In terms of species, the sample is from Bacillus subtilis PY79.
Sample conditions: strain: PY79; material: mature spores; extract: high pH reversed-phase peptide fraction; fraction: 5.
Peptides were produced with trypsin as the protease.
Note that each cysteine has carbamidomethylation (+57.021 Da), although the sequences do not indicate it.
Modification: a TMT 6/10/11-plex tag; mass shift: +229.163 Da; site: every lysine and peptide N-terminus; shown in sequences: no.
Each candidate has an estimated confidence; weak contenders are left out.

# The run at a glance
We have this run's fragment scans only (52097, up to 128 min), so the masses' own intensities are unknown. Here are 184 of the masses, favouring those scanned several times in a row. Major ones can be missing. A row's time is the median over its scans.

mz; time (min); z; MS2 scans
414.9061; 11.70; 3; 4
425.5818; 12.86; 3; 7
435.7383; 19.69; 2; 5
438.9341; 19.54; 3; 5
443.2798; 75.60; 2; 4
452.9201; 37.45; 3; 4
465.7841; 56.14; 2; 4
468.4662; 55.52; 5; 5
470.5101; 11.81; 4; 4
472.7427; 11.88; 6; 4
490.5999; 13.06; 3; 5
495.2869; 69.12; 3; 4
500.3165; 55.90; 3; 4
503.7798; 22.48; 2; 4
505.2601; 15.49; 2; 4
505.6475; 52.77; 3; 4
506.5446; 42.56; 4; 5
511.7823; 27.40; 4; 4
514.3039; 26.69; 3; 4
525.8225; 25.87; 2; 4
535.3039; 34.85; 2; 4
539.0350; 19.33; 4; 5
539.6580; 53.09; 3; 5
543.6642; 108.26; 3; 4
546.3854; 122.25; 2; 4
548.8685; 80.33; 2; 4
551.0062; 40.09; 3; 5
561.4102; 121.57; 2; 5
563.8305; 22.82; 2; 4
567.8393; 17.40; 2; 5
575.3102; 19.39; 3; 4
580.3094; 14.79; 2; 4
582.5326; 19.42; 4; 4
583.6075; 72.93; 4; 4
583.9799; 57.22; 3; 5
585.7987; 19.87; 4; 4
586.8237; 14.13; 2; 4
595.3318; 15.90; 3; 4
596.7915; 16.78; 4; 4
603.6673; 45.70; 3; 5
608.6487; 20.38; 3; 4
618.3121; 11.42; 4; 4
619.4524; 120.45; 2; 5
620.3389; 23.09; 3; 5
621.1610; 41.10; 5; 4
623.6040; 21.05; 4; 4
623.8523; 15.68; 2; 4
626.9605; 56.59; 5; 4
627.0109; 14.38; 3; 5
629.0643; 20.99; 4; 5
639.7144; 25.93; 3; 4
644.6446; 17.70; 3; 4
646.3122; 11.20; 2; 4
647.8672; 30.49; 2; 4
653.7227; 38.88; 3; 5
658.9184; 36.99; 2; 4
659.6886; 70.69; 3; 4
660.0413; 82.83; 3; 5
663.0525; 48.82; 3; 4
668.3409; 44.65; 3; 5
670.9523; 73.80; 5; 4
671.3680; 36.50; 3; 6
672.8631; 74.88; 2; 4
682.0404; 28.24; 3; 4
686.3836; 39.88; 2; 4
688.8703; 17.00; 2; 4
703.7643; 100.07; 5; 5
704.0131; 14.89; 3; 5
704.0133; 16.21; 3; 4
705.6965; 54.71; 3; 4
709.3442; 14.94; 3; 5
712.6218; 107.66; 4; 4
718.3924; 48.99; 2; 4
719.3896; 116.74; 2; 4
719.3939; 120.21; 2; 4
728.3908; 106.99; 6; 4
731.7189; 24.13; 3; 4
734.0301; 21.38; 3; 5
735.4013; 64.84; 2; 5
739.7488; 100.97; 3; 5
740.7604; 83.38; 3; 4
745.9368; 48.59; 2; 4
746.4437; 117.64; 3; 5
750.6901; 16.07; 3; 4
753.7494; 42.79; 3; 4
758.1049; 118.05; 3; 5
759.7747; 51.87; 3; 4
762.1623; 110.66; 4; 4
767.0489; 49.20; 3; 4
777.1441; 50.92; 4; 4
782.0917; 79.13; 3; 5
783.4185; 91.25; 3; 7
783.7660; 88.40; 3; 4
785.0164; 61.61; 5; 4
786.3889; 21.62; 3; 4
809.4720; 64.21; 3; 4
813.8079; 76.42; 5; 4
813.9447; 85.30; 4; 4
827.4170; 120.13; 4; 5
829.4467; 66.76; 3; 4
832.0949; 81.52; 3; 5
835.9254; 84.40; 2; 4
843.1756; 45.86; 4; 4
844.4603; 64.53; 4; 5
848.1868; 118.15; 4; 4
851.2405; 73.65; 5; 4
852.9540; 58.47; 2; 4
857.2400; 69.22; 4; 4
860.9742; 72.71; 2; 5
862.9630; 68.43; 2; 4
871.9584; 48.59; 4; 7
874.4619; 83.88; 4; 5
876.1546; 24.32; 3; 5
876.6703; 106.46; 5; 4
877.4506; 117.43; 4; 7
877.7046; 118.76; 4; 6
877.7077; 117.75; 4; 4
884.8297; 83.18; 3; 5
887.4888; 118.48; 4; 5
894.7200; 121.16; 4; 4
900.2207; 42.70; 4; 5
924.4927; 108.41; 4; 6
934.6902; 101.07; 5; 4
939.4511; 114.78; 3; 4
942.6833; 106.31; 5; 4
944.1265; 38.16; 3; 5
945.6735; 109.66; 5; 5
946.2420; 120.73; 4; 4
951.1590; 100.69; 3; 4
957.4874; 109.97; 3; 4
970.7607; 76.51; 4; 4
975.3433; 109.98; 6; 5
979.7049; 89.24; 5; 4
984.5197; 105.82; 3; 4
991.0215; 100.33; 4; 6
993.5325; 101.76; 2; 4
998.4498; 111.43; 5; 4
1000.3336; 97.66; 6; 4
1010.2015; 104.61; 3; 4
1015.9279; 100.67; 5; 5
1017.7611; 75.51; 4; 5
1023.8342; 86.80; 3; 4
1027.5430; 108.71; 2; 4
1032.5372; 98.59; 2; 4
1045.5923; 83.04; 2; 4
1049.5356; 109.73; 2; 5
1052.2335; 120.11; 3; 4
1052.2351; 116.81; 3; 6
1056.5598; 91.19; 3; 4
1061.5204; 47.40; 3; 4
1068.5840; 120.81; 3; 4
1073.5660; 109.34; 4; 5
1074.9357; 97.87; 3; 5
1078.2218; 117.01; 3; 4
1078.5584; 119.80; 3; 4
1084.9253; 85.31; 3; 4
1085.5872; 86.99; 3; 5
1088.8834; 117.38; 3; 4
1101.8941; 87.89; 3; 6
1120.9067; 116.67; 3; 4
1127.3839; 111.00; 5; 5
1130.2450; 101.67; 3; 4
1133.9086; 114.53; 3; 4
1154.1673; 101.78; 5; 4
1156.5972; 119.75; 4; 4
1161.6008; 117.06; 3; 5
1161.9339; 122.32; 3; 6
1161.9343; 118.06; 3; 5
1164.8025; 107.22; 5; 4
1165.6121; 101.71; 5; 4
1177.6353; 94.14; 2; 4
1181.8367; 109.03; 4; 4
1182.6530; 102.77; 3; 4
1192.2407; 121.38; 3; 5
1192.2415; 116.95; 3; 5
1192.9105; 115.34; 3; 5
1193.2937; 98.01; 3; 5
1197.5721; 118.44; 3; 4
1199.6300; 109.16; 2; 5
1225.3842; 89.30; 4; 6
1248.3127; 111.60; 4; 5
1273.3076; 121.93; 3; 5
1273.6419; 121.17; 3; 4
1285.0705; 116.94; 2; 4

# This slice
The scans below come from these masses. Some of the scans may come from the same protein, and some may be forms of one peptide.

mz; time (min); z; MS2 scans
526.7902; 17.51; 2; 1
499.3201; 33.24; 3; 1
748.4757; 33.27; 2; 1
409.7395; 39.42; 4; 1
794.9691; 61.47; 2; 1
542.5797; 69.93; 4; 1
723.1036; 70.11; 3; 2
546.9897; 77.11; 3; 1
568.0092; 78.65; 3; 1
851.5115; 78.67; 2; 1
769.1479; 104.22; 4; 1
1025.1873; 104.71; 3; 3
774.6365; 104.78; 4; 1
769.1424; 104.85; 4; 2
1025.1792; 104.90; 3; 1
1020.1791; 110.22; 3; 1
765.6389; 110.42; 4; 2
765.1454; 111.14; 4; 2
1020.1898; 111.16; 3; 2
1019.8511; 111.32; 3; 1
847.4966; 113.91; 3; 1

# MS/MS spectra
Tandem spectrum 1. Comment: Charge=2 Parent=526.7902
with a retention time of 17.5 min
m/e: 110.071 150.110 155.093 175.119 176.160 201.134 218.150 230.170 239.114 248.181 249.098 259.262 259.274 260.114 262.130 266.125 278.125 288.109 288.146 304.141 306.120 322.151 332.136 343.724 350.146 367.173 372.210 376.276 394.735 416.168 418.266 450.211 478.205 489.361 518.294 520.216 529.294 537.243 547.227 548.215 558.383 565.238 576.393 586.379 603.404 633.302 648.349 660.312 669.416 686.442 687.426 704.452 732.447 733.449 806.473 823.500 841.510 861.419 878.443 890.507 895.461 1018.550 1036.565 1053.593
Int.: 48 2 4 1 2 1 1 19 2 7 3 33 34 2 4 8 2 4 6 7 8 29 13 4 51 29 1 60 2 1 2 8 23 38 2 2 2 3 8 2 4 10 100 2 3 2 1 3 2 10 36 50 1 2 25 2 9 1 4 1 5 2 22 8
Interpreted peaks: none
Top hit: no peptide assigned

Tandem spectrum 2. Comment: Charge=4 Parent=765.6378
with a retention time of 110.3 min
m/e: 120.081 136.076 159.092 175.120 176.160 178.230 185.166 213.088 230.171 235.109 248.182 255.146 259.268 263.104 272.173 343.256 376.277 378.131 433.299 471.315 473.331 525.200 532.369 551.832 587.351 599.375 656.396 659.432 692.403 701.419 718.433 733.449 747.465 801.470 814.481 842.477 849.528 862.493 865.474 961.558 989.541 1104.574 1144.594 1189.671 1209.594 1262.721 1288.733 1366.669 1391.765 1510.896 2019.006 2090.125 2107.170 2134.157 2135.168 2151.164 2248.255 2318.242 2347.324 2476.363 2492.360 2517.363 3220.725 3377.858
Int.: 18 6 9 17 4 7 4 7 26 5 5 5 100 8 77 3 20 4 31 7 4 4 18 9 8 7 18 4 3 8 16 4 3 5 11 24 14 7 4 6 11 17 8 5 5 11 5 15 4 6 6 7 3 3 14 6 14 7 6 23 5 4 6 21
Interpreted peaks: immonium F = 120.081 | immonium W = 159.092 | whole tag = 230.171 | b1+ = 343.256 | y1+ = 376.277 | int DFD = 378.131 | y2+ = 433.299 | b2+ = 471.315 | int FDFD = 525.200 | y3+ = 532.369 | b3+ = 599.375 | b4+ = 656.396 | y5+ = 718.433 | y6-CH4SO+ = 801.470 | a5+ = 814.481 | b5+ = 842.477 | y6+ = 865.474 | b6+ = 989.541 | b7+ = 1104.574 | y9-CH4SO+ = 1144.594 | b9+ = 1366.669
Top hit: IQQGWFDFDVIVATPDMM[Oxidation]GEVGK with an M+2 precursor [moderate] or IQQGWFDFDVIVATPDM[Oxidation]MGEVGK with an M+2 precursor [very weak]
The fragments leave the site open.
Source protein: Large ribosomal subunit protein uL1 (rplA, Q06797)

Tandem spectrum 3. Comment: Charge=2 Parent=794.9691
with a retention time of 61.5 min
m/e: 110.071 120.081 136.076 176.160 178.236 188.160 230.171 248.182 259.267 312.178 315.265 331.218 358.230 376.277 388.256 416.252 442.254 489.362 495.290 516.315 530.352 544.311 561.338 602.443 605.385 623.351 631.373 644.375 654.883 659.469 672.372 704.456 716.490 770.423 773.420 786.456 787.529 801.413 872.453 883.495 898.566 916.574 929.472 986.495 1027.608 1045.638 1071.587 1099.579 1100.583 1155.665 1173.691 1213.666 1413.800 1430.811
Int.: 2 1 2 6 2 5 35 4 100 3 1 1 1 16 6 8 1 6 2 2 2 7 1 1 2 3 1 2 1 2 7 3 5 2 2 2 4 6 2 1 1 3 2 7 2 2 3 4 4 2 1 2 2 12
Interpreted peaks: whole tag = 230.171 | y1+ = 376.277 | a1+ = 388.256 | b1+ = 416.252 | y2+ = 489.362 | a2+ = 516.315 | b2+ = 544.311 | y3+ = 602.443 | a3+ = 644.375 | y4+ = 659.469 | b3+ = 672.372 | y5+ = 716.490 | a4+ = 773.420 | y6+ = 787.529 | b4+ = 801.413 | b5+ = 872.453 | y7-H2O+ = 898.566 | y7+ = 916.574 | b6+ = 929.472 | b7+ = 986.495 | y8-NH3+ = 1027.608 | a8+ = 1071.587 | b8+ = 1099.579 | b8+ isotope = 1100.583 | y9-NH3+ = 1155.665
Top hit: WQQEAGGLIK with an M+1 precursor [strong]
Source protein: N-acetylglucosamine-6-phosphate deacetylase (nagA, O34450)

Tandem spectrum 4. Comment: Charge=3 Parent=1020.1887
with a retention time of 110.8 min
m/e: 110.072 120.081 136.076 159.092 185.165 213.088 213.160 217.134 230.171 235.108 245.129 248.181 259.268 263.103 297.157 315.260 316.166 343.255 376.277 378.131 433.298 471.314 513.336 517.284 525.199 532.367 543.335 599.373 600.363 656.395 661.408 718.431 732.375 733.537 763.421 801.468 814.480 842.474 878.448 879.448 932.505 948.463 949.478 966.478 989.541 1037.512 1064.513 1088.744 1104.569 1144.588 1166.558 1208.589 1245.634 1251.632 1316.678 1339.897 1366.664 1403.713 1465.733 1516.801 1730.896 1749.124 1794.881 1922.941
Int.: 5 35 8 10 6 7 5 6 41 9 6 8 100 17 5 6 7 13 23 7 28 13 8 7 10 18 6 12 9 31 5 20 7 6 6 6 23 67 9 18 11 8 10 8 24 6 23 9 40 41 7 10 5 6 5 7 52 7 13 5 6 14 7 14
Interpreted peaks: immonium F = 120.081 | immonium W = 159.092 | int VI-CO = 185.165 | int PD = 213.088 | int VI = 213.160 | whole tag = 230.171 | int FD-CO = 235.108 | int FD = 263.103 | a1+ = 315.260 | b1+ = 343.255 | y1+ = 376.277 | int DFD = 378.131 | y2+ = 433.298 | b2+ = 471.314 | int FDFD = 525.199 | y3+ = 532.367 | b3+ = 599.373 | b4+ = 656.395 | y4+ = 661.408 | y5+ = 718.431 | a5+ = 814.480 | b5+ = 842.474 | y7-CH4SO+ = 932.505 | b6+ = 989.541 | b7+ = 1104.569 | y9-CH4SO+ = 1144.588 | y9+ = 1208.589 | y10-CH4SO+ = 1245.634 | b8+ = 1251.632 | y11-CH4SO+ = 1316.678 | b9+ = 1366.664 | b10+ = 1465.733
Top hit: IQQGWFDFDVIVATPDM[Oxidation]MGEVGK with an M+1 precursor [weak] or IQQGWFDFDVIVATPDMM[Oxidation]GEVGK with an M+1 precursor [weak]
The fragments leave the site open.
Source protein: Large ribosomal subunit protein uL1 (rplA, Q06797)

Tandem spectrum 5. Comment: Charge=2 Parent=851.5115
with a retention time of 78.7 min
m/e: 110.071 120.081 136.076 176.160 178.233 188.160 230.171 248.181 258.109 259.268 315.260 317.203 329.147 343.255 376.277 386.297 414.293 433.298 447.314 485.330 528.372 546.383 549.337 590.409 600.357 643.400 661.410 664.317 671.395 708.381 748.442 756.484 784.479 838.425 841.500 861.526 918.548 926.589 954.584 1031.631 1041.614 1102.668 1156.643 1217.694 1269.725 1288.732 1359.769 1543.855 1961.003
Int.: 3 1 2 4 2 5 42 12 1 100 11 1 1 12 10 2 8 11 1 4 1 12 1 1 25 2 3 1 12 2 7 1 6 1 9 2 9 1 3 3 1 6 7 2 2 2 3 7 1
Interpreted peaks: whole tag = 230.171 | int AAD = 258.109 | a1+ = 315.260 | int AADA = 329.147 | b1+ = 343.255 | y1+ = 376.277 | a2+ = 386.297 | b2+ = 414.293 | y2+ = 433.298 | b3+ = 485.330 | y3-H2O+ = 528.372 | y3+ = 546.383 | b4+ = 600.357 | y4-H2O+ = 643.400 | y4+ = 661.410 | b5+ = 671.395 | y5+ = 748.442 | a6+ = 756.484 | b6+ = 784.479 | b7+ = 841.500 | y6+ = 861.526 | y7+ = 918.548 | a8+ = 926.589 | b8+ = 954.584 | y8+ = 1031.631 | b9+ = 1041.614 | y9+ = 1102.668 | b10+ = 1156.643 | y10+ = 1217.694 | b11+ = 1269.725 | y11+ = 1288.732 | y12+ = 1359.769
Top hit: IAADALGLSDIGK [very strong]
Source protein: Uncharacterized protein YvbH (yvbH, O32245)

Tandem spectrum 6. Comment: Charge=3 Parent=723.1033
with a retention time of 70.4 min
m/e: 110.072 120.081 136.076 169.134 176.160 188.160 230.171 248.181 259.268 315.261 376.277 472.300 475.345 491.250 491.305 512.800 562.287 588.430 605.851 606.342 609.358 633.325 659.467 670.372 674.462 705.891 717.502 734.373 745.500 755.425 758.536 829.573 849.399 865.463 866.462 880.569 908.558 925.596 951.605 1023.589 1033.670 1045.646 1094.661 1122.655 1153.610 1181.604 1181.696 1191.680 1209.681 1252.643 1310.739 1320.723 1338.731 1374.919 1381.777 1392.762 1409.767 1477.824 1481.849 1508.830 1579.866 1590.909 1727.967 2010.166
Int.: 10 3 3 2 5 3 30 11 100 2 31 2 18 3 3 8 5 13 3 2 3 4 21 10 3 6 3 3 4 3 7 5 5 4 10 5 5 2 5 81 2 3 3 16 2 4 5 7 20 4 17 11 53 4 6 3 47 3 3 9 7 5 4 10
Interpreted peaks: immonium Y = 136.076 | whole tag = 230.171 | y1+ = 376.277 | y2+ = 475.345 | y3+ = 588.430 | y4+ = 659.467 | b2+ = 674.462 | a3+ = 717.502 | b3+ = 745.500 | y5+ = 758.536 | y6+ = 829.573 | a4+ = 880.569 | b4+ = 908.558 | b5+ = 1023.589 | y8+ = 1045.646 | a6+ = 1094.661 | b6+ = 1122.655 | a7+ = 1181.696 | b7-H2O+ = 1191.680 | b7+ = 1209.681 | a8+ = 1310.739 | b8-H2O+ = 1320.723 | b8+ = 1338.731 | a9+ = 1381.777 | b9+ = 1409.767 | b10+ = 1508.830 | b11+ = 1579.866
Top hit: SKAYDVSEAVALVK [very strong]
Source protein: Large ribosomal subunit protein uL1 (rplA, Q06797)

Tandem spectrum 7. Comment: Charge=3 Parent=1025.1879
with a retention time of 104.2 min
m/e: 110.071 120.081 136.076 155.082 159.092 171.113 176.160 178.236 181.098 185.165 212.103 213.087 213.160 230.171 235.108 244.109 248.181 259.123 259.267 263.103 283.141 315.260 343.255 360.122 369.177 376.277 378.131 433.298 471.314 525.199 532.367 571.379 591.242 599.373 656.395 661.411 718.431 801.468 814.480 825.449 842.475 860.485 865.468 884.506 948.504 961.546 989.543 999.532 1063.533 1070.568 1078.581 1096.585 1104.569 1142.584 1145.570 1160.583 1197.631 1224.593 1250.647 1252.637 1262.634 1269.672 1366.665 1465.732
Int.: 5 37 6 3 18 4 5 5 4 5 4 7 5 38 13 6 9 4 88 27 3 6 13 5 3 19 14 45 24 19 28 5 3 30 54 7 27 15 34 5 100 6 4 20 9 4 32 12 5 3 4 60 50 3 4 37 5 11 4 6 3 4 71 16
Interpreted peaks: immonium F = 120.081 | immonium W = 159.092 | int VA = 171.113 | int VI-CO = 185.165 | int PD = 213.087 | int VI = 213.160 | whole tag = 230.171 | int FD-CO = 235.108 | int GW = 244.109 | int FD = 263.103 | a1+ = 315.260 | b1+ = 343.255 | int PDM[Oxidation] = 360.122 | y1+ = 376.277 | int DFD = 378.131 | y2+ = 433.298 | b2+ = 471.314 | int FDFD = 525.199 | y3+ = 532.367 | a3+ = 571.379 | b3+ = 599.373 | b4+ = 656.395 | y4+ = 661.411 | y5+ = 718.431 | y6-CH4SO+ = 801.468 | a5+ = 814.480 | b5-NH3+ = 825.449 | b5+ = 842.475 | y6+ = 865.468 | y7-CH4SO+ = 948.504 | a6+ = 961.546 | b6+ = 989.543 | y8-CH4SO+ = 1063.533 | b7+ = 1104.569 | y9-CH4SO+ = 1160.583 | y9+ = 1224.593 | b9+ = 1366.665 | b10+ = 1465.732
Top hit: IQQGWFDFDVIVATPDM[Oxidation]M[Oxidation]GEVGK [very strong]
Source protein: Large ribosomal subunit protein uL1 (rplA, Q06797)

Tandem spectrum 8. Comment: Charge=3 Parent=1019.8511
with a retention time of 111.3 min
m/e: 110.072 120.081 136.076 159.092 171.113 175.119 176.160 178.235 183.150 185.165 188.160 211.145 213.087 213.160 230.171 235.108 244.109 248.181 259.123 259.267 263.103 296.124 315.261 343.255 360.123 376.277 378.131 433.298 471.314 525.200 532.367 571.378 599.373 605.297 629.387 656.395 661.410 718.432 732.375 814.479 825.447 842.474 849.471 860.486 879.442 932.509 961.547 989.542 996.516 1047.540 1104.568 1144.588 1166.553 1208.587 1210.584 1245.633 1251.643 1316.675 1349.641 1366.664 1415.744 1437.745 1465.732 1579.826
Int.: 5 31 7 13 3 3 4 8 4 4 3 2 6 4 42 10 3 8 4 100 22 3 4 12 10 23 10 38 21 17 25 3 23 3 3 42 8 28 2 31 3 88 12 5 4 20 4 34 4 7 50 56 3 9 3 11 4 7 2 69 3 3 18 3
Relative to scan 7, this peptide measures about 16.01 Da lighter. Recurring here: that scan's b7+, b9+, b10+, y1+, y2+, y3+, y4+ and y5+. Moved by the same mass: scan 7's y6+ to 849.471, y9+ to 1208.587.
Interpreted peaks: immonium F = 120.081 | immonium W = 159.092 | int VA = 171.113 | int VI-CO = 185.165 | int PD = 213.087 | int VI = 213.160 | whole tag = 230.171 | int FD-CO = 235.108 | int GW = 244.109 | int FD = 263.103 | a1+ = 315.261 | b1+ = 343.255 | int PDM[Oxidation] = 360.123 | y1+ = 376.277 | int DFD = 378.131 | y2+ = 433.298 | b2+ = 471.314 | int FDFD = 525.200 | y3+ = 532.367 | a3+ = 571.378 | b3+ = 599.373 | b4+ = 656.395 | y4+ = 661.410 | y5+ = 718.432 | a5+ = 814.479 | b5-NH3+ = 825.447 | b5+ = 842.474 | y6+ = 849.471 | y7-CH4SO+ = 932.509 | a6+ = 961.547 | b6+ = 989.542 | y7+ = 996.516 | y8-CH4SO+ = 1047.540 | b7+ = 1104.568 | y9-CH4SO+ = 1144.588 | y9+ = 1208.587 | y10-CH4SO+ = 1245.633 | b8+ = 1251.643 | y11-CH4SO+ = 1316.675 | b9-NH3+ = 1349.641 | b9+ = 1366.664 | y12-CH4SO+ = 1415.744 | a10+ = 1437.745 | b10+ = 1465.732
Top hit: IQQGWFDFDVIVATPDM[Oxidation]MGEVGK [very strong]
Source protein: Large ribosomal subunit protein uL1 (rplA, Q06797)

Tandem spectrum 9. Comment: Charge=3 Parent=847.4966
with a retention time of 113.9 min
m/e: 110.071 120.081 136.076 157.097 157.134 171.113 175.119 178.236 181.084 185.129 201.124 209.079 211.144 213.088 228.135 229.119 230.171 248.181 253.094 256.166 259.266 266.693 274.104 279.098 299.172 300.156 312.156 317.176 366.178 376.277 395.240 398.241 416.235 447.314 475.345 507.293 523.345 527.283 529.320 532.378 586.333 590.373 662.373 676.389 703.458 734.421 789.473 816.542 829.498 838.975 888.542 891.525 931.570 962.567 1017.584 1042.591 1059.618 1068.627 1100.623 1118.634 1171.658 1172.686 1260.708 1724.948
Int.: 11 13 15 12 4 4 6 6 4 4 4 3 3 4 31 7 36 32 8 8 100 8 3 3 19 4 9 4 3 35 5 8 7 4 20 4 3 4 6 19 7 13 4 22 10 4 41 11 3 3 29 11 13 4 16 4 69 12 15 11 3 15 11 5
Interpreted peaks: immonium H = 110.071 | immonium F = 120.081 | whole tag = 230.171 | int AAL = 256.166 | int HDL = 366.178 | y1+ = 376.277 | b2+ = 416.235 | y2+ = 475.345 | b3+ = 529.320 | y3+ = 590.373 | b4+ = 676.389 | y4+ = 703.458 | b5+ = 789.473 | y5+ = 816.542 | b6+ = 888.542 | y6+ = 931.570 | b7+ = 1017.584 | y7+ = 1068.627 | b8-H2O+ = 1100.623 | b8+ = 1118.634 | b9-H2O+ = 1171.658 | b10+ = 1260.708 | b14+ = 1724.948
Top hit: ADLFIVETAALVHDLIDVK [very strong]
Source protein: Uncharacterized protein YpgQ (ypgQ, P54168)

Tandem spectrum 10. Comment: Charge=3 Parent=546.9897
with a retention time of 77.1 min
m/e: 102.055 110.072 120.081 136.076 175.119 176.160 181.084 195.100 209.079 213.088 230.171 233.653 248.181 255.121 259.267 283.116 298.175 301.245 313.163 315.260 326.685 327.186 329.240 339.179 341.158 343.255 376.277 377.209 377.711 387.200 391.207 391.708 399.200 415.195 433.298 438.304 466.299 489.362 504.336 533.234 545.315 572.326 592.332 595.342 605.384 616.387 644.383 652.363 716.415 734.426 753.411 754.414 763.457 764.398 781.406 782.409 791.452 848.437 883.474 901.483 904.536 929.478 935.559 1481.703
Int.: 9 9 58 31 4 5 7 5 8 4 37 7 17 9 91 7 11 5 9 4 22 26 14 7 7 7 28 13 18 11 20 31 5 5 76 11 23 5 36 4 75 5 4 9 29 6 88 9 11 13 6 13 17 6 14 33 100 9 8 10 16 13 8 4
Interpreted peaks: immonium E = 102.055 | immonium F = 120.081 | whole tag = 230.171 | a1+ = 315.260 | b1+ = 343.255 | y1+ = 376.277 | y2+ = 433.298 | y3+ = 504.336 | b3+ = 545.315 | y4+ = 605.384 | a4+ = 616.387 | b4+ = 644.383 | y5-H2O+ = 716.415 | y5+ = 734.426 | a5+ = 763.457 | b5+ = 791.452 | b6+ = 904.536
Top hit: ISDVFLETAGK with an M+1 precursor [very strong]
Source protein: Uncharacterized protein YvbH (yvbH, O32245)

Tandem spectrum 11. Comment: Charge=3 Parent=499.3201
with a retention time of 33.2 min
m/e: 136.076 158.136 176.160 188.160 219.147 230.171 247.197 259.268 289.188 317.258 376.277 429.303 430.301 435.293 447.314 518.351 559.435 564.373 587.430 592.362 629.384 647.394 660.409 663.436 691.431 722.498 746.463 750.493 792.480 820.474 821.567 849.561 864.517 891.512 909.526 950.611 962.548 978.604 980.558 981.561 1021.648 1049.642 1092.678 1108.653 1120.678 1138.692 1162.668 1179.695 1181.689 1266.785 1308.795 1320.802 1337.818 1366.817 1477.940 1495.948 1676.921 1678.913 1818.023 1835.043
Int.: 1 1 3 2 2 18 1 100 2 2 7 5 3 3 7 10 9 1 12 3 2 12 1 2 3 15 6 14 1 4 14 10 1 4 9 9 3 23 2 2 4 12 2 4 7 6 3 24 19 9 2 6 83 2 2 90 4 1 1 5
Interpreted peaks: immonium Y = 136.076 | whole tag = 230.171 | y1+ = 376.277 | y2-H2O+ = 429.303 | y2+ = 447.314 | y3+ = 518.351 | a1+ = 559.435 | b1+ = 587.430 | y4-H2O+ = 629.384 | y4+ = 647.394 | a2+ = 722.498 | y5+ = 746.463 | b2+ = 750.493 | a3+ = 821.567 | b3+ = 849.561 | y6-H2O+ = 891.512 | y6+ = 909.526 | a4+ = 950.611 | b4+ = 978.604 | a5+ = 1021.648 | b5+ = 1049.642 | a6+ = 1092.678 | b6+ = 1120.678 | parent+ = 1495.948
Top hit: KYVEAAK [very strong]
Source protein: Large ribosomal subunit protein uL1 (rplA, Q06797)

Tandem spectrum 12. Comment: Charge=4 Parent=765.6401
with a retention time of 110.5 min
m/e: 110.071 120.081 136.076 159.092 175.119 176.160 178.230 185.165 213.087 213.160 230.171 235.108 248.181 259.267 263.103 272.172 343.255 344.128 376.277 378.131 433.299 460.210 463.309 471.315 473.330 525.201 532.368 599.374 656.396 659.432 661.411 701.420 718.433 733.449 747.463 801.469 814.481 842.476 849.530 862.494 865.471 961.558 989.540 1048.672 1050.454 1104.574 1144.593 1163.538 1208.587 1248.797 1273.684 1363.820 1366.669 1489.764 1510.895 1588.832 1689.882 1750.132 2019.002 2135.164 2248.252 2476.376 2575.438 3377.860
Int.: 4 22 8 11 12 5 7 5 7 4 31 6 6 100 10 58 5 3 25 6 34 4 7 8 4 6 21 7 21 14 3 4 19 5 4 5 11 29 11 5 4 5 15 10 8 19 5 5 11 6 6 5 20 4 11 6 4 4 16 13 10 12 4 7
Interpreted peaks: immonium F = 120.081 | immonium W = 159.092 | whole tag = 230.171 | b1+ = 343.255 | int PDM = 344.128 | y1+ = 376.277 | int DFD = 378.131 | y2+ = 433.299 | b2+ = 471.315 | int FDFD = 525.201 | y3+ = 532.368 | b3+ = 599.374 | b4+ = 656.396 | y4+ = 661.411 | y5+ = 718.433 | y6-CH4SO+ = 801.469 | a5+ = 814.481 | b5+ = 842.476 | y6+ = 865.471 | b6+ = 989.540 | b7+ = 1104.574 | y9-CH4SO+ = 1144.593 | y9+ = 1208.587 | b9+ = 1366.669
Top hit: IQQGWFDFDVIVATPDMM[Oxidation]GEVGK with an M+2 precursor [strong]
Source protein: Large ribosomal subunit protein uL1 (rplA, Q06797)

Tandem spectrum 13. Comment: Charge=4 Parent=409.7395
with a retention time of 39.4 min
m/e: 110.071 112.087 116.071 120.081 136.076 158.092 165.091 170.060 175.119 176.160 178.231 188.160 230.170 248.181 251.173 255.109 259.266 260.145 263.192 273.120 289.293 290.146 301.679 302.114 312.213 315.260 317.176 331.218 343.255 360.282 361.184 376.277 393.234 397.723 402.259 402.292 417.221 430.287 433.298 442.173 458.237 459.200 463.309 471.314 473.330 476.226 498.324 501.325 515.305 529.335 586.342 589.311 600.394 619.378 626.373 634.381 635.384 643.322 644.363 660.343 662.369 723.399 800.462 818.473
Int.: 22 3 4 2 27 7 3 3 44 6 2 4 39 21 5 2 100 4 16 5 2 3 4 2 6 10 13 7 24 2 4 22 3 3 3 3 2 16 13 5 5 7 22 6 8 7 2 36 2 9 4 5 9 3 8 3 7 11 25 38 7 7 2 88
Interpreted peaks: none
Top hit: unassigned

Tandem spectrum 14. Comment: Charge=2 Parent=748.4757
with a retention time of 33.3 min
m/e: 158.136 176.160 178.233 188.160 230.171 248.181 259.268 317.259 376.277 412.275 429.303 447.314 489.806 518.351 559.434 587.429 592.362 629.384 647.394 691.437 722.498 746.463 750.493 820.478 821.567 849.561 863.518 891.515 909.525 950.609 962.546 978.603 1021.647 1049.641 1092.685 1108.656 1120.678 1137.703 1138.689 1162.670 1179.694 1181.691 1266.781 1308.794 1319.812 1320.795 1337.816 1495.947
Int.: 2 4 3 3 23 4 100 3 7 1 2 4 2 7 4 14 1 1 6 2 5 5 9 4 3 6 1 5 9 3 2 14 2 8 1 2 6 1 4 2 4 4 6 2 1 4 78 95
Same neutral mass as scan 11, in a different charge state and at about the same time. The peaks in common include scan 11's b5+, b6+, y1+, y2+, y3+, y4+, y5+ and y6+.
Interpreted peaks: whole tag = 230.171 | y1+ = 376.277 | y2-H2O+ = 429.303 | y2+ = 447.314 | b4++ = 489.806 | y3+ = 518.351 | a1+ = 559.434 | b1+ = 587.429 | y4-H2O+ = 629.384 | y4+ = 647.394 | a2+ = 722.498 | y5+ = 746.463 | b2+ = 750.493 | a3+ = 821.567 | b3+ = 849.561 | y6-H2O+ = 891.515 | y6+ = 909.525 | a4+ = 950.609 | b4+ = 978.603 | a5+ = 1021.647 | b5+ = 1049.641 | a6+ = 1092.685 | b6+ = 1120.678 | parent+ = 1495.947
Top hit: KYVEAAK [very strong]
Source protein: Large ribosomal subunit protein uL1 (rplA, Q06797)

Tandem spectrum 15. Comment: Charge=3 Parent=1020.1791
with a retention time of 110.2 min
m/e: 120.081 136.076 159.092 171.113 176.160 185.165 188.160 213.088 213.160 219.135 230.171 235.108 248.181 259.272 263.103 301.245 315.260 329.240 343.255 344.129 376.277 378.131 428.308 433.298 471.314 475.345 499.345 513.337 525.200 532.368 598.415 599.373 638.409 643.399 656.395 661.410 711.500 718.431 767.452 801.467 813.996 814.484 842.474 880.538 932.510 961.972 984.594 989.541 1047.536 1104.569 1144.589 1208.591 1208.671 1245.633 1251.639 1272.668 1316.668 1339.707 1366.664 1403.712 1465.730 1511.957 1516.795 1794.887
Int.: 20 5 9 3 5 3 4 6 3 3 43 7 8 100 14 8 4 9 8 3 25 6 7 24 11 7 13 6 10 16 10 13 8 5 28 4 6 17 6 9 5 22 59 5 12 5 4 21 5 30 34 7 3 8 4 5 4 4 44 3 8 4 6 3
Interpreted peaks: immonium F = 120.081 | immonium W = 159.092 | int VA = 171.113 | int VI-CO = 185.165 | int PD = 213.088 | int VI = 213.160 | whole tag = 230.171 | int FD-CO = 235.108 | int FD = 263.103 | a1+ = 315.260 | b1+ = 343.255 | y1+ = 376.277 | int DFD = 378.131 | y2+ = 433.298 | b2+ = 471.314 | int FDFD = 525.200 | y3+ = 532.368 | b3+ = 599.373 | y4-H2O+ = 643.399 | b4+ = 656.395 | y4+ = 661.410 | y5+ = 718.431 | a5+ = 814.484 | b5+ = 842.474 | y7-CH4SO+ = 932.510 | b6+ = 989.541 | y8-CH4SO+ = 1047.536 | b7+ = 1104.569 | y9-CH4SO+ = 1144.589 | y9+ = 1208.591 | y10-CH4SO+ = 1245.633 | b8+ = 1251.639 | y11-CH4SO+ = 1316.668 | b9+ = 1366.664 | b10+ = 1465.730
Top hit: IQQGWFDFDVIVATPDM[Oxidation]MGEVGK with an M+1 precursor [weak] or IQQGWFDFDVIVATPDMM[Oxidation]GEVGK with an M+1 precursor [very weak]
The fragments leave the site open.
Source protein: Large ribosomal subunit protein uL1 (rplA, Q06797)

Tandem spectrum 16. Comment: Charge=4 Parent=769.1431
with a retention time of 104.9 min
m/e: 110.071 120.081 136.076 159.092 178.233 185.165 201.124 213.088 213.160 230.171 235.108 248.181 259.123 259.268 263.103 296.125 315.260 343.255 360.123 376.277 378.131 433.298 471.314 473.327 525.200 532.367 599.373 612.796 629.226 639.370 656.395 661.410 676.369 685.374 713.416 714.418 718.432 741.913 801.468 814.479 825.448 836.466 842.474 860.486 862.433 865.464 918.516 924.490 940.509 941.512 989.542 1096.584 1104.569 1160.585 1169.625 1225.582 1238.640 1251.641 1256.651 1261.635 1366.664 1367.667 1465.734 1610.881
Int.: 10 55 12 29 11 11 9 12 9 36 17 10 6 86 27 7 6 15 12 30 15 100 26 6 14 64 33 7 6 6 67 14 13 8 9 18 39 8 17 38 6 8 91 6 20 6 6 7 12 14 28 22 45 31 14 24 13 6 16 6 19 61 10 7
The same neutral mass as scan 7, in a different charge state. The peaks in common include that scan's b9+, b10+, y1+, y2+, y3+, y4+, y5+ and y6+.
Interpreted peaks: immonium F = 120.081 | immonium W = 159.092 | int VI-CO = 185.165 | int PD = 213.088 | int VI = 213.160 | whole tag = 230.171 | int FD-CO = 235.108 | int FD = 263.103 | a1+ = 315.260 | b1+ = 343.255 | int PDM[Oxidation] = 360.123 | y1+ = 376.277 | int DFD = 378.131 | y2+ = 433.298 | b2+ = 471.314 | int FDFD = 525.200 | y3+ = 532.367 | b3+ = 599.373 | y9++ = 612.796 | b4-NH3+ = 639.370 | b4+ = 656.395 | y4+ = 661.410 | y5+ = 718.432 | y6-CH4SO+ = 801.468 | a5+ = 814.479 | b5-NH3+ = 825.448 | b5+ = 842.474 | y6+ = 865.464 | b6+ = 989.542 | b7+ = 1104.569 | y9-CH4SO+ = 1160.585 | b8+ = 1251.641 | y10-CH4SO+ = 1261.635 | b9+ = 1366.664 | b10+ = 1465.734
Top hit: IQQGWFDFDVIVATPDM[Oxidation]M[Oxidation]GEVGK [very strong]
Source protein: Large ribosomal subunit protein uL1 (rplA, Q06797)

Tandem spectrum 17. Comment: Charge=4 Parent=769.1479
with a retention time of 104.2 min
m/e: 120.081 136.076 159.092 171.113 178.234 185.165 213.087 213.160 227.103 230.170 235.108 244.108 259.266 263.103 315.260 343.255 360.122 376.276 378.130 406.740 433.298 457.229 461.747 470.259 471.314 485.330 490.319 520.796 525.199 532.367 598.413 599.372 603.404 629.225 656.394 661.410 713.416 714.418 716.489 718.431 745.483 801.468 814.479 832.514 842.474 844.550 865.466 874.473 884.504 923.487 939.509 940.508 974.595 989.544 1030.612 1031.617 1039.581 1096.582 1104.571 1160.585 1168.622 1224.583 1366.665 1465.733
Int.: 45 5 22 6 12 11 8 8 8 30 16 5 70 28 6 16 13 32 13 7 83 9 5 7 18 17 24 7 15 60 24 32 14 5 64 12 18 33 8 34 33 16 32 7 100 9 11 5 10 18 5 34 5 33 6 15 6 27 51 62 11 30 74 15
Same precursor as scan 16. Shared peaks include scan 16's b9+, b10+, y1+, y2+, y3+, y4+, y5+ and y6+.
Interpreted peaks: immonium F = 120.081 | immonium W = 159.092 | int VA = 171.113 | int VI-CO = 185.165 | int PD = 213.087 | int VI = 213.160 | whole tag = 230.170 | int FD-CO = 235.108 | int GW = 244.108 | int FD = 263.103 | a1+ = 315.260 | b1+ = 343.255 | int PDM[Oxidation] = 360.122 | y1+ = 376.276 | int DFD = 378.130 | y2+ = 433.298 | b2+ = 471.314 | int FDFD = 525.199 | y3+ = 532.367 | b3+ = 599.372 | b4+ = 656.394 | y4+ = 661.410 | y5+ = 718.431 | y6-CH4SO+ = 801.468 | a5+ = 814.479 | b5+ = 842.474 | y6+ = 865.466 | b6+ = 989.544 | b7+ = 1104.571 | y9-CH4SO+ = 1160.585 | y9+ = 1224.583 | b9+ = 1366.665 | b10+ = 1465.733
Top hit: IQQGWFDFDVIVATPDM[Oxidation]M[Oxidation]GEVGK [strong]
Source protein: Large ribosomal subunit protein uL1 (rplA, Q06797)

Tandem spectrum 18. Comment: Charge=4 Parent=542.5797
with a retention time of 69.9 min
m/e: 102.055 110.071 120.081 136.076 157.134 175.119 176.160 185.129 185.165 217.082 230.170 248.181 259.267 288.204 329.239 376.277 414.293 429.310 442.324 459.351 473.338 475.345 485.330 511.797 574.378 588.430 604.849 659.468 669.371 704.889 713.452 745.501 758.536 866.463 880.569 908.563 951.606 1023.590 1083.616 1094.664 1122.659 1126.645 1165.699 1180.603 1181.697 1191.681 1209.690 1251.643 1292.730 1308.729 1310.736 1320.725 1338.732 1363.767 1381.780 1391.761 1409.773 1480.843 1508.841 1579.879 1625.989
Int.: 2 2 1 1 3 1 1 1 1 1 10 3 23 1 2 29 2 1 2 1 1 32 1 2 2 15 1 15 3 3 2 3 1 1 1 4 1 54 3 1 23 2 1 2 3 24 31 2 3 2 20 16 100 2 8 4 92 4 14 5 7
Same neutral mass as scan 6, in a different charge state and at about the same time. Shared peaks include that scan's b9+, b10+, b11+, y1+, y2+, y3+, y4+ and y5+.
Interpreted peaks: immonium E = 102.055 | immonium Y = 136.076 | int AL-CO = 157.134 | int AL = 185.129 | int SE = 217.082 | whole tag = 230.170 | y1+ = 376.277 | y2+ = 475.345 | y3+ = 588.430 | y4+ = 659.468 | b3+ = 745.501 | y5+ = 758.536 | a4+ = 880.569 | b4+ = 908.563 | b5+ = 1023.590 | a6+ = 1094.664 | b6+ = 1122.659 | a7+ = 1181.697 | b7-H2O+ = 1191.681 | b7+ = 1209.690 | a8+ = 1310.736 | b8-H2O+ = 1320.725 | b8+ = 1338.732 | a9+ = 1381.780 | b9-H2O+ = 1391.761 | b9+ = 1409.773 | a10+ = 1480.843 | b10+ = 1508.841 | b11+ = 1579.879
Top hit: SKAYDVSEAVALVK [very strong]
Source protein: Large ribosomal subunit protein uL1 (rplA, Q06797)

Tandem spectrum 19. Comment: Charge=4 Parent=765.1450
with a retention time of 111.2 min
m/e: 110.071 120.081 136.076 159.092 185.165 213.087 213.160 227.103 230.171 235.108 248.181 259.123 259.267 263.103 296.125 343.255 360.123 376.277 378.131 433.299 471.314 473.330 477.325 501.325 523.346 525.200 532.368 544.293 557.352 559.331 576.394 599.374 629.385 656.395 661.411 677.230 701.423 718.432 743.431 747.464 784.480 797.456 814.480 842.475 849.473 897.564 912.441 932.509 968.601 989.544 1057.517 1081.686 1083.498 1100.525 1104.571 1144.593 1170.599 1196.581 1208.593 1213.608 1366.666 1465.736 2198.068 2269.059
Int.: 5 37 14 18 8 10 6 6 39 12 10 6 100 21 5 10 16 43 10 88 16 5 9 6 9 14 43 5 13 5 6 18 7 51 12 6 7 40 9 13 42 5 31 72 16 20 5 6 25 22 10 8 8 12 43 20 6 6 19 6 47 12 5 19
The same neutral mass as scan 8, in a different charge state and at about the same time. Shared peaks include scan 8's b10+, y1+, y2+, y3+, y4+, y5+, y6+ and y9+.
Interpreted peaks: immonium F = 120.081 | immonium W = 159.092 | int VI-CO = 185.165 | int PD = 213.087 | int VI = 213.160 | whole tag = 230.171 | int FD-CO = 235.108 | int FD = 263.103 | b1+ = 343.255 | int PDM[Oxidation] = 360.123 | y1+ = 376.277 | int DFD = 378.131 | y2+ = 433.299 | b2+ = 471.314 | int FDFD = 525.200 | y3+ = 532.368 | b3+ = 599.374 | b4+ = 656.395 | y4+ = 661.411 | int PDM[Oxidation]MGE = 677.230 | y5+ = 718.432 | a5+ = 814.480 | b5+ = 842.475 | y6+ = 849.473 | y7-CH4SO+ = 932.509 | b6+ = 989.544 | b7+ = 1104.571 | y9-CH4SO+ = 1144.593 | y9+ = 1208.593 | b9+ = 1366.666 | b10+ = 1465.736 | y18-H2O+ = 2198.068
Top hit: IQQGWFDFDVIVATPDM[Oxidation]MGEVGK [very strong]
Source protein: Large ribosomal subunit protein uL1 (rplA, Q06797)

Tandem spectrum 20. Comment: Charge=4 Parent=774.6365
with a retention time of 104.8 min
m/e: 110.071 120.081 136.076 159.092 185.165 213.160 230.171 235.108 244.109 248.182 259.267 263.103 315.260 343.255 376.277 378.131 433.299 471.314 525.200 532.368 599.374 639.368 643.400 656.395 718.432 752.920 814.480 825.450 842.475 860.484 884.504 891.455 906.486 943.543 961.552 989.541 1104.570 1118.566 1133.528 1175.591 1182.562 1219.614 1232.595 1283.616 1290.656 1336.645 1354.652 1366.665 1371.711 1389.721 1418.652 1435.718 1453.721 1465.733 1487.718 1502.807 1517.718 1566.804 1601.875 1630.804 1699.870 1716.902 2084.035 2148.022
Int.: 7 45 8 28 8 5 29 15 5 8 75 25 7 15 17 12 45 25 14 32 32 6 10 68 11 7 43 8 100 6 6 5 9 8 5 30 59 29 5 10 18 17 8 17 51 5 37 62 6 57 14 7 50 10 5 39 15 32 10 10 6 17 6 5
Compared with scan 17, the neutral mass is about 21.95 Da heavier. Shared peaks include scan 17's b6+, b7+, b9+, b10+, y1+, y2+, y3+ and y5+.
Interpreted peaks: immonium F = 120.081 | immonium W = 159.092 | int VI-CO = 185.165 | int VI = 213.160 | whole tag = 230.171 | int FD-CO = 235.108 | int GW = 244.109 | int FD = 263.103 | a1+ = 315.260 | b1+ = 343.255 | y1+ = 376.277 | int DFD = 378.131 | y2+ = 433.299 | b2+ = 471.314 | int FDFD = 525.200 | y3+ = 532.368 | b3+ = 599.374 | b4-NH3+ = 639.368 | y4-H2O+ = 643.400 | b4+ = 656.395 | y5+ = 718.432 | a5+ = 814.480 | b5-NH3+ = 825.450 | b5+ = 842.475 | a6+ = 961.552 | b6+ = 989.541 | b7+ = 1104.570 | b9+ = 1366.665 | b10+ = 1465.733
Top hit: IQQGWFDFDVIVATPDMM[Oxidation]GEVGK, carrying a potassium ion in place of a proton (+37.956 Da) at an undetermined site [weak] or IQQGWFDFDVIVATPDM[Oxidation]MGEVGK with a potassium ion in place of a proton (+37.956 Da); the site is not settled [weak]
The fragments leave the site open.
Source protein: Large ribosomal subunit protein uL1 (rplA, Q06797)

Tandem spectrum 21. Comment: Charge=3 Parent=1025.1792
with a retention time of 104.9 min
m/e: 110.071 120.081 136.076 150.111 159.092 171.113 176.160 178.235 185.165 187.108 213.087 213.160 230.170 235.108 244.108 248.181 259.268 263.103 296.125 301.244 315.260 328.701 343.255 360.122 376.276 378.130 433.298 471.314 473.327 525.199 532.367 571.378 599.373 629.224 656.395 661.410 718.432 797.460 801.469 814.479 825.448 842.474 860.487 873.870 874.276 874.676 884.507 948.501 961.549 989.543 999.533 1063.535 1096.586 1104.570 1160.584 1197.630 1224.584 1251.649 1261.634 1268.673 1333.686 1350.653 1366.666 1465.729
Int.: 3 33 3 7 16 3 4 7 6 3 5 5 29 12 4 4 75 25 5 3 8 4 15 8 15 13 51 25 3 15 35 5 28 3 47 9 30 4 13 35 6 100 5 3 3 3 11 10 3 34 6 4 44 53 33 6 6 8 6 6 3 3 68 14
Same precursor as scan 7. The peaks in common include scan 7's b9+, b10+, y1+, y2+, y3+, y4+, y5+ and y9+.
Interpreted peaks: immonium F = 120.081 | immonium W = 159.092 | int VA = 171.113 | int VI-CO = 185.165 | int PD = 213.087 | int VI = 213.160 | whole tag = 230.170 | int FD-CO = 235.108 | int GW = 244.108 | int FD = 263.103 | a1+ = 315.260 | b1+ = 343.255 | int PDM[Oxidation] = 360.122 | y1+ = 376.276 | int DFD = 378.130 | y2+ = 433.298 | b2+ = 471.314 | int FDFD = 525.199 | y3+ = 532.367 | a3+ = 571.378 | b3+ = 599.373 | b4+ = 656.395 | y4+ = 661.410 | y5+ = 718.432 | y6-CH4SO+ = 801.469 | a5+ = 814.479 | b5-NH3+ = 825.448 | b5+ = 842.474 | y7-CH4SO+ = 948.501 | a6+ = 961.549 | b6+ = 989.543 | y8-CH4SO+ = 1063.535 | b7+ = 1104.570 | y9-CH4SO+ = 1160.584 | y9+ = 1224.584 | b8+ = 1251.649 | y10-CH4SO+ = 1261.634 | b9+ = 1366.666 | b10+ = 1465.729
Top hit: IQQGWFDFDVIVATPDM[Oxidation]M[Oxidation]GEVGK [strong]
Source protein: Large ribosomal subunit protein uL1 (rplA, Q06797)

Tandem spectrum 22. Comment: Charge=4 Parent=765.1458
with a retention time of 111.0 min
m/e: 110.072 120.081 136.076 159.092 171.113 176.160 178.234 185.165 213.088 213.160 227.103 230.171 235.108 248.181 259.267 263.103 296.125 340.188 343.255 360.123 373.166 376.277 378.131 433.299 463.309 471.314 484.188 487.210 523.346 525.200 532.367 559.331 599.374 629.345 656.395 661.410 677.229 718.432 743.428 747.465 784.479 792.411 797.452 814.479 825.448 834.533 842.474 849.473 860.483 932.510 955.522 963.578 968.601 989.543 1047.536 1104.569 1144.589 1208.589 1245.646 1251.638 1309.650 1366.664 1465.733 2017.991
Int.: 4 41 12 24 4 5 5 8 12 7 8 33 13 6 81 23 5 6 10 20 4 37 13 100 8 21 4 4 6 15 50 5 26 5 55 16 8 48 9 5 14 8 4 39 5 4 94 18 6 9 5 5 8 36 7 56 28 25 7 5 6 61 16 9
The same precursor as scan 19 and at about the same time. Recurring here: that scan's b10+, y1+, y2+, y3+, y4+, y5+, y6+ and y9+.
Interpreted peaks: immonium F = 120.081 | immonium W = 159.092 | int VA = 171.113 | int VI-CO = 185.165 | int PD = 213.088 | int VI = 213.160 | whole tag = 230.171 | int FD-CO = 235.108 | int FD = 263.103 | b1+ = 343.255 | int PDM[Oxidation] = 360.123 | y1+ = 376.277 | int DFD = 378.131 | y2+ = 433.299 | b2+ = 471.314 | int FDFD = 525.200 | y3+ = 532.367 | b3+ = 599.374 | b4+ = 656.395 | y4+ = 661.410 | int PDM[Oxidation]MGE = 677.229 | y5+ = 718.432 | a5+ = 814.479 | b5-NH3+ = 825.448 | b5+ = 842.474 | y6+ = 849.473 | y7-CH4SO+ = 932.510 | b6+ = 989.543 | y8-CH4SO+ = 1047.536 | b7+ = 1104.569 | y9-CH4SO+ = 1144.589 | y9+ = 1208.589 | y10-CH4SO+ = 1245.646 | b8+ = 1251.638 | b9+ = 1366.664 | b10+ = 1465.733
Top hit: IQQGWFDFDVIVATPDM[Oxidation]MGEVGK [very strong]
Source protein: Large ribosomal subunit protein uL1 (rplA, Q06797)

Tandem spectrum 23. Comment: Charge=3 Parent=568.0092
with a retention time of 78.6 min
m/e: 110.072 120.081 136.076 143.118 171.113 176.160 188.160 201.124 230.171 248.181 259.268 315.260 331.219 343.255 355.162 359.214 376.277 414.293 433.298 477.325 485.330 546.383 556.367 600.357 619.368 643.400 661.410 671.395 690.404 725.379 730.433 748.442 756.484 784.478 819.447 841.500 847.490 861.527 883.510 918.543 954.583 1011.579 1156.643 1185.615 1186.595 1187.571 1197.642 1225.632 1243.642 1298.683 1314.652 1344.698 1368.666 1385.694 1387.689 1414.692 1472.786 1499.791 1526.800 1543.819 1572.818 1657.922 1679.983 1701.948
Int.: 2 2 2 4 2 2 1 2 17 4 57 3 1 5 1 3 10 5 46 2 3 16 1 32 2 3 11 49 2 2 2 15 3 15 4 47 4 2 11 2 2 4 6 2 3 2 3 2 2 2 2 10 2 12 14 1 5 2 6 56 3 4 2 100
Same neutral mass as scan 5, in a different charge state and at about the same time. The peaks in common include scan 5's b10+, y1+, y2+, y3+, y4+, y5+, y6+ and y7+.
Interpreted peaks: int LG-CO = 143.118 | int LG = 171.113 | int LS = 201.124 | whole tag = 230.171 | a1+ = 315.260 | b1+ = 343.255 | y1+ = 376.277 | b2+ = 414.293 | y2+ = 433.298 | b3+ = 485.330 | y3+ = 546.383 | b4+ = 600.357 | y4-H2O+ = 643.400 | y4+ = 661.410 | b5+ = 671.395 | y5-H2O+ = 730.433 | y5+ = 748.442 | a6+ = 756.484 | b6+ = 784.478 | b7+ = 841.500 | y6+ = 861.527 | y7+ = 918.543 | b8+ = 954.583 | b10+ = 1156.643
Top hit: IAADALGLSDIGK [very strong]
Source protein: Uncharacterized protein YvbH (yvbH, O32245)

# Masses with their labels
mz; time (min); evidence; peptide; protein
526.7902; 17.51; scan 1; not assigned; -
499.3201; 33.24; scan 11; KYVEAAK; rplA
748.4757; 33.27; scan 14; KYVEAAK; rplA
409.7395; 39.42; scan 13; not assigned; -
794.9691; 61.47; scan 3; WQQEAGGLIK with an M+1 precursor; nagA
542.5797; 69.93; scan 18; SKAYDVSEAVALVK; rplA
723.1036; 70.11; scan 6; SKAYDVSEAVALVK; rplA
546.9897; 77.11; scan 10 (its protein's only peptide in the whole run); ISDVFLETAGK with an M+1 precursor; yvbH (rests on one peptide)
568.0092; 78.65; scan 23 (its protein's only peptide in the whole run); IAADALGLSDIGK; yvbH (rests on one peptide)
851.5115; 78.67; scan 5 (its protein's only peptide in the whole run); IAADALGLSDIGK; yvbH (rests on one peptide)
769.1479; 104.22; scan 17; IQQGWFDFDVIVATPDM[Oxidation]M[Oxidation]GEVGK; rplA
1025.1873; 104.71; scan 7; IQQGWFDFDVIVATPDM[Oxidation]M[Oxidation]GEVGK; rplA
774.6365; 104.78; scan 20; IQQGWFDFDVIVATPDMM[Oxidation]GEVGK plus a potassium ion in place of a proton (+37.956 Da), site not determined (site uncertain); rplA
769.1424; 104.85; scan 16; IQQGWFDFDVIVATPDM[Oxidation]M[Oxidation]GEVGK; rplA
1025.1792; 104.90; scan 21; IQQGWFDFDVIVATPDM[Oxidation]M[Oxidation]GEVGK; rplA
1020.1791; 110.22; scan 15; IQQGWFDFDVIVATPDM[Oxidation]MGEVGK with an M+1 precursor (site uncertain); rplA
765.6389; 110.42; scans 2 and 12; IQQGWFDFDVIVATPDMM[Oxidation]GEVGK with an M+2 precursor; rplA
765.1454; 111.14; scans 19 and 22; IQQGWFDFDVIVATPDM[Oxidation]MGEVGK; rplA
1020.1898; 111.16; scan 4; IQQGWFDFDVIVATPDM[Oxidation]MGEVGK with an M+1 precursor (site uncertain); rplA
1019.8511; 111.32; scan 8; IQQGWFDFDVIVATPDM[Oxidation]MGEVGK; rplA
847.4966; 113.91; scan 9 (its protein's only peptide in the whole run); ADLFIVETAALVHDLIDVK; ypgQ (rests on one peptide)

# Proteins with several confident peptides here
- Scans 2, 4, 6, 7, 8, 11, 12, 14, 15, 16, 17, 18, 19, 20, 21 and 22: 3 peptides of Large ribosomal subunit protein uL1 (rplA, Q06797). These scans cover residues 7-13, 18-31 and 104-126 of its 232 residues.
- Scans 5, 10 and 23: 2 peptides of Uncharacterized protein YvbH (yvbH, O32245). These scans cover residues 5-17 and 84-94 of its 204 residues.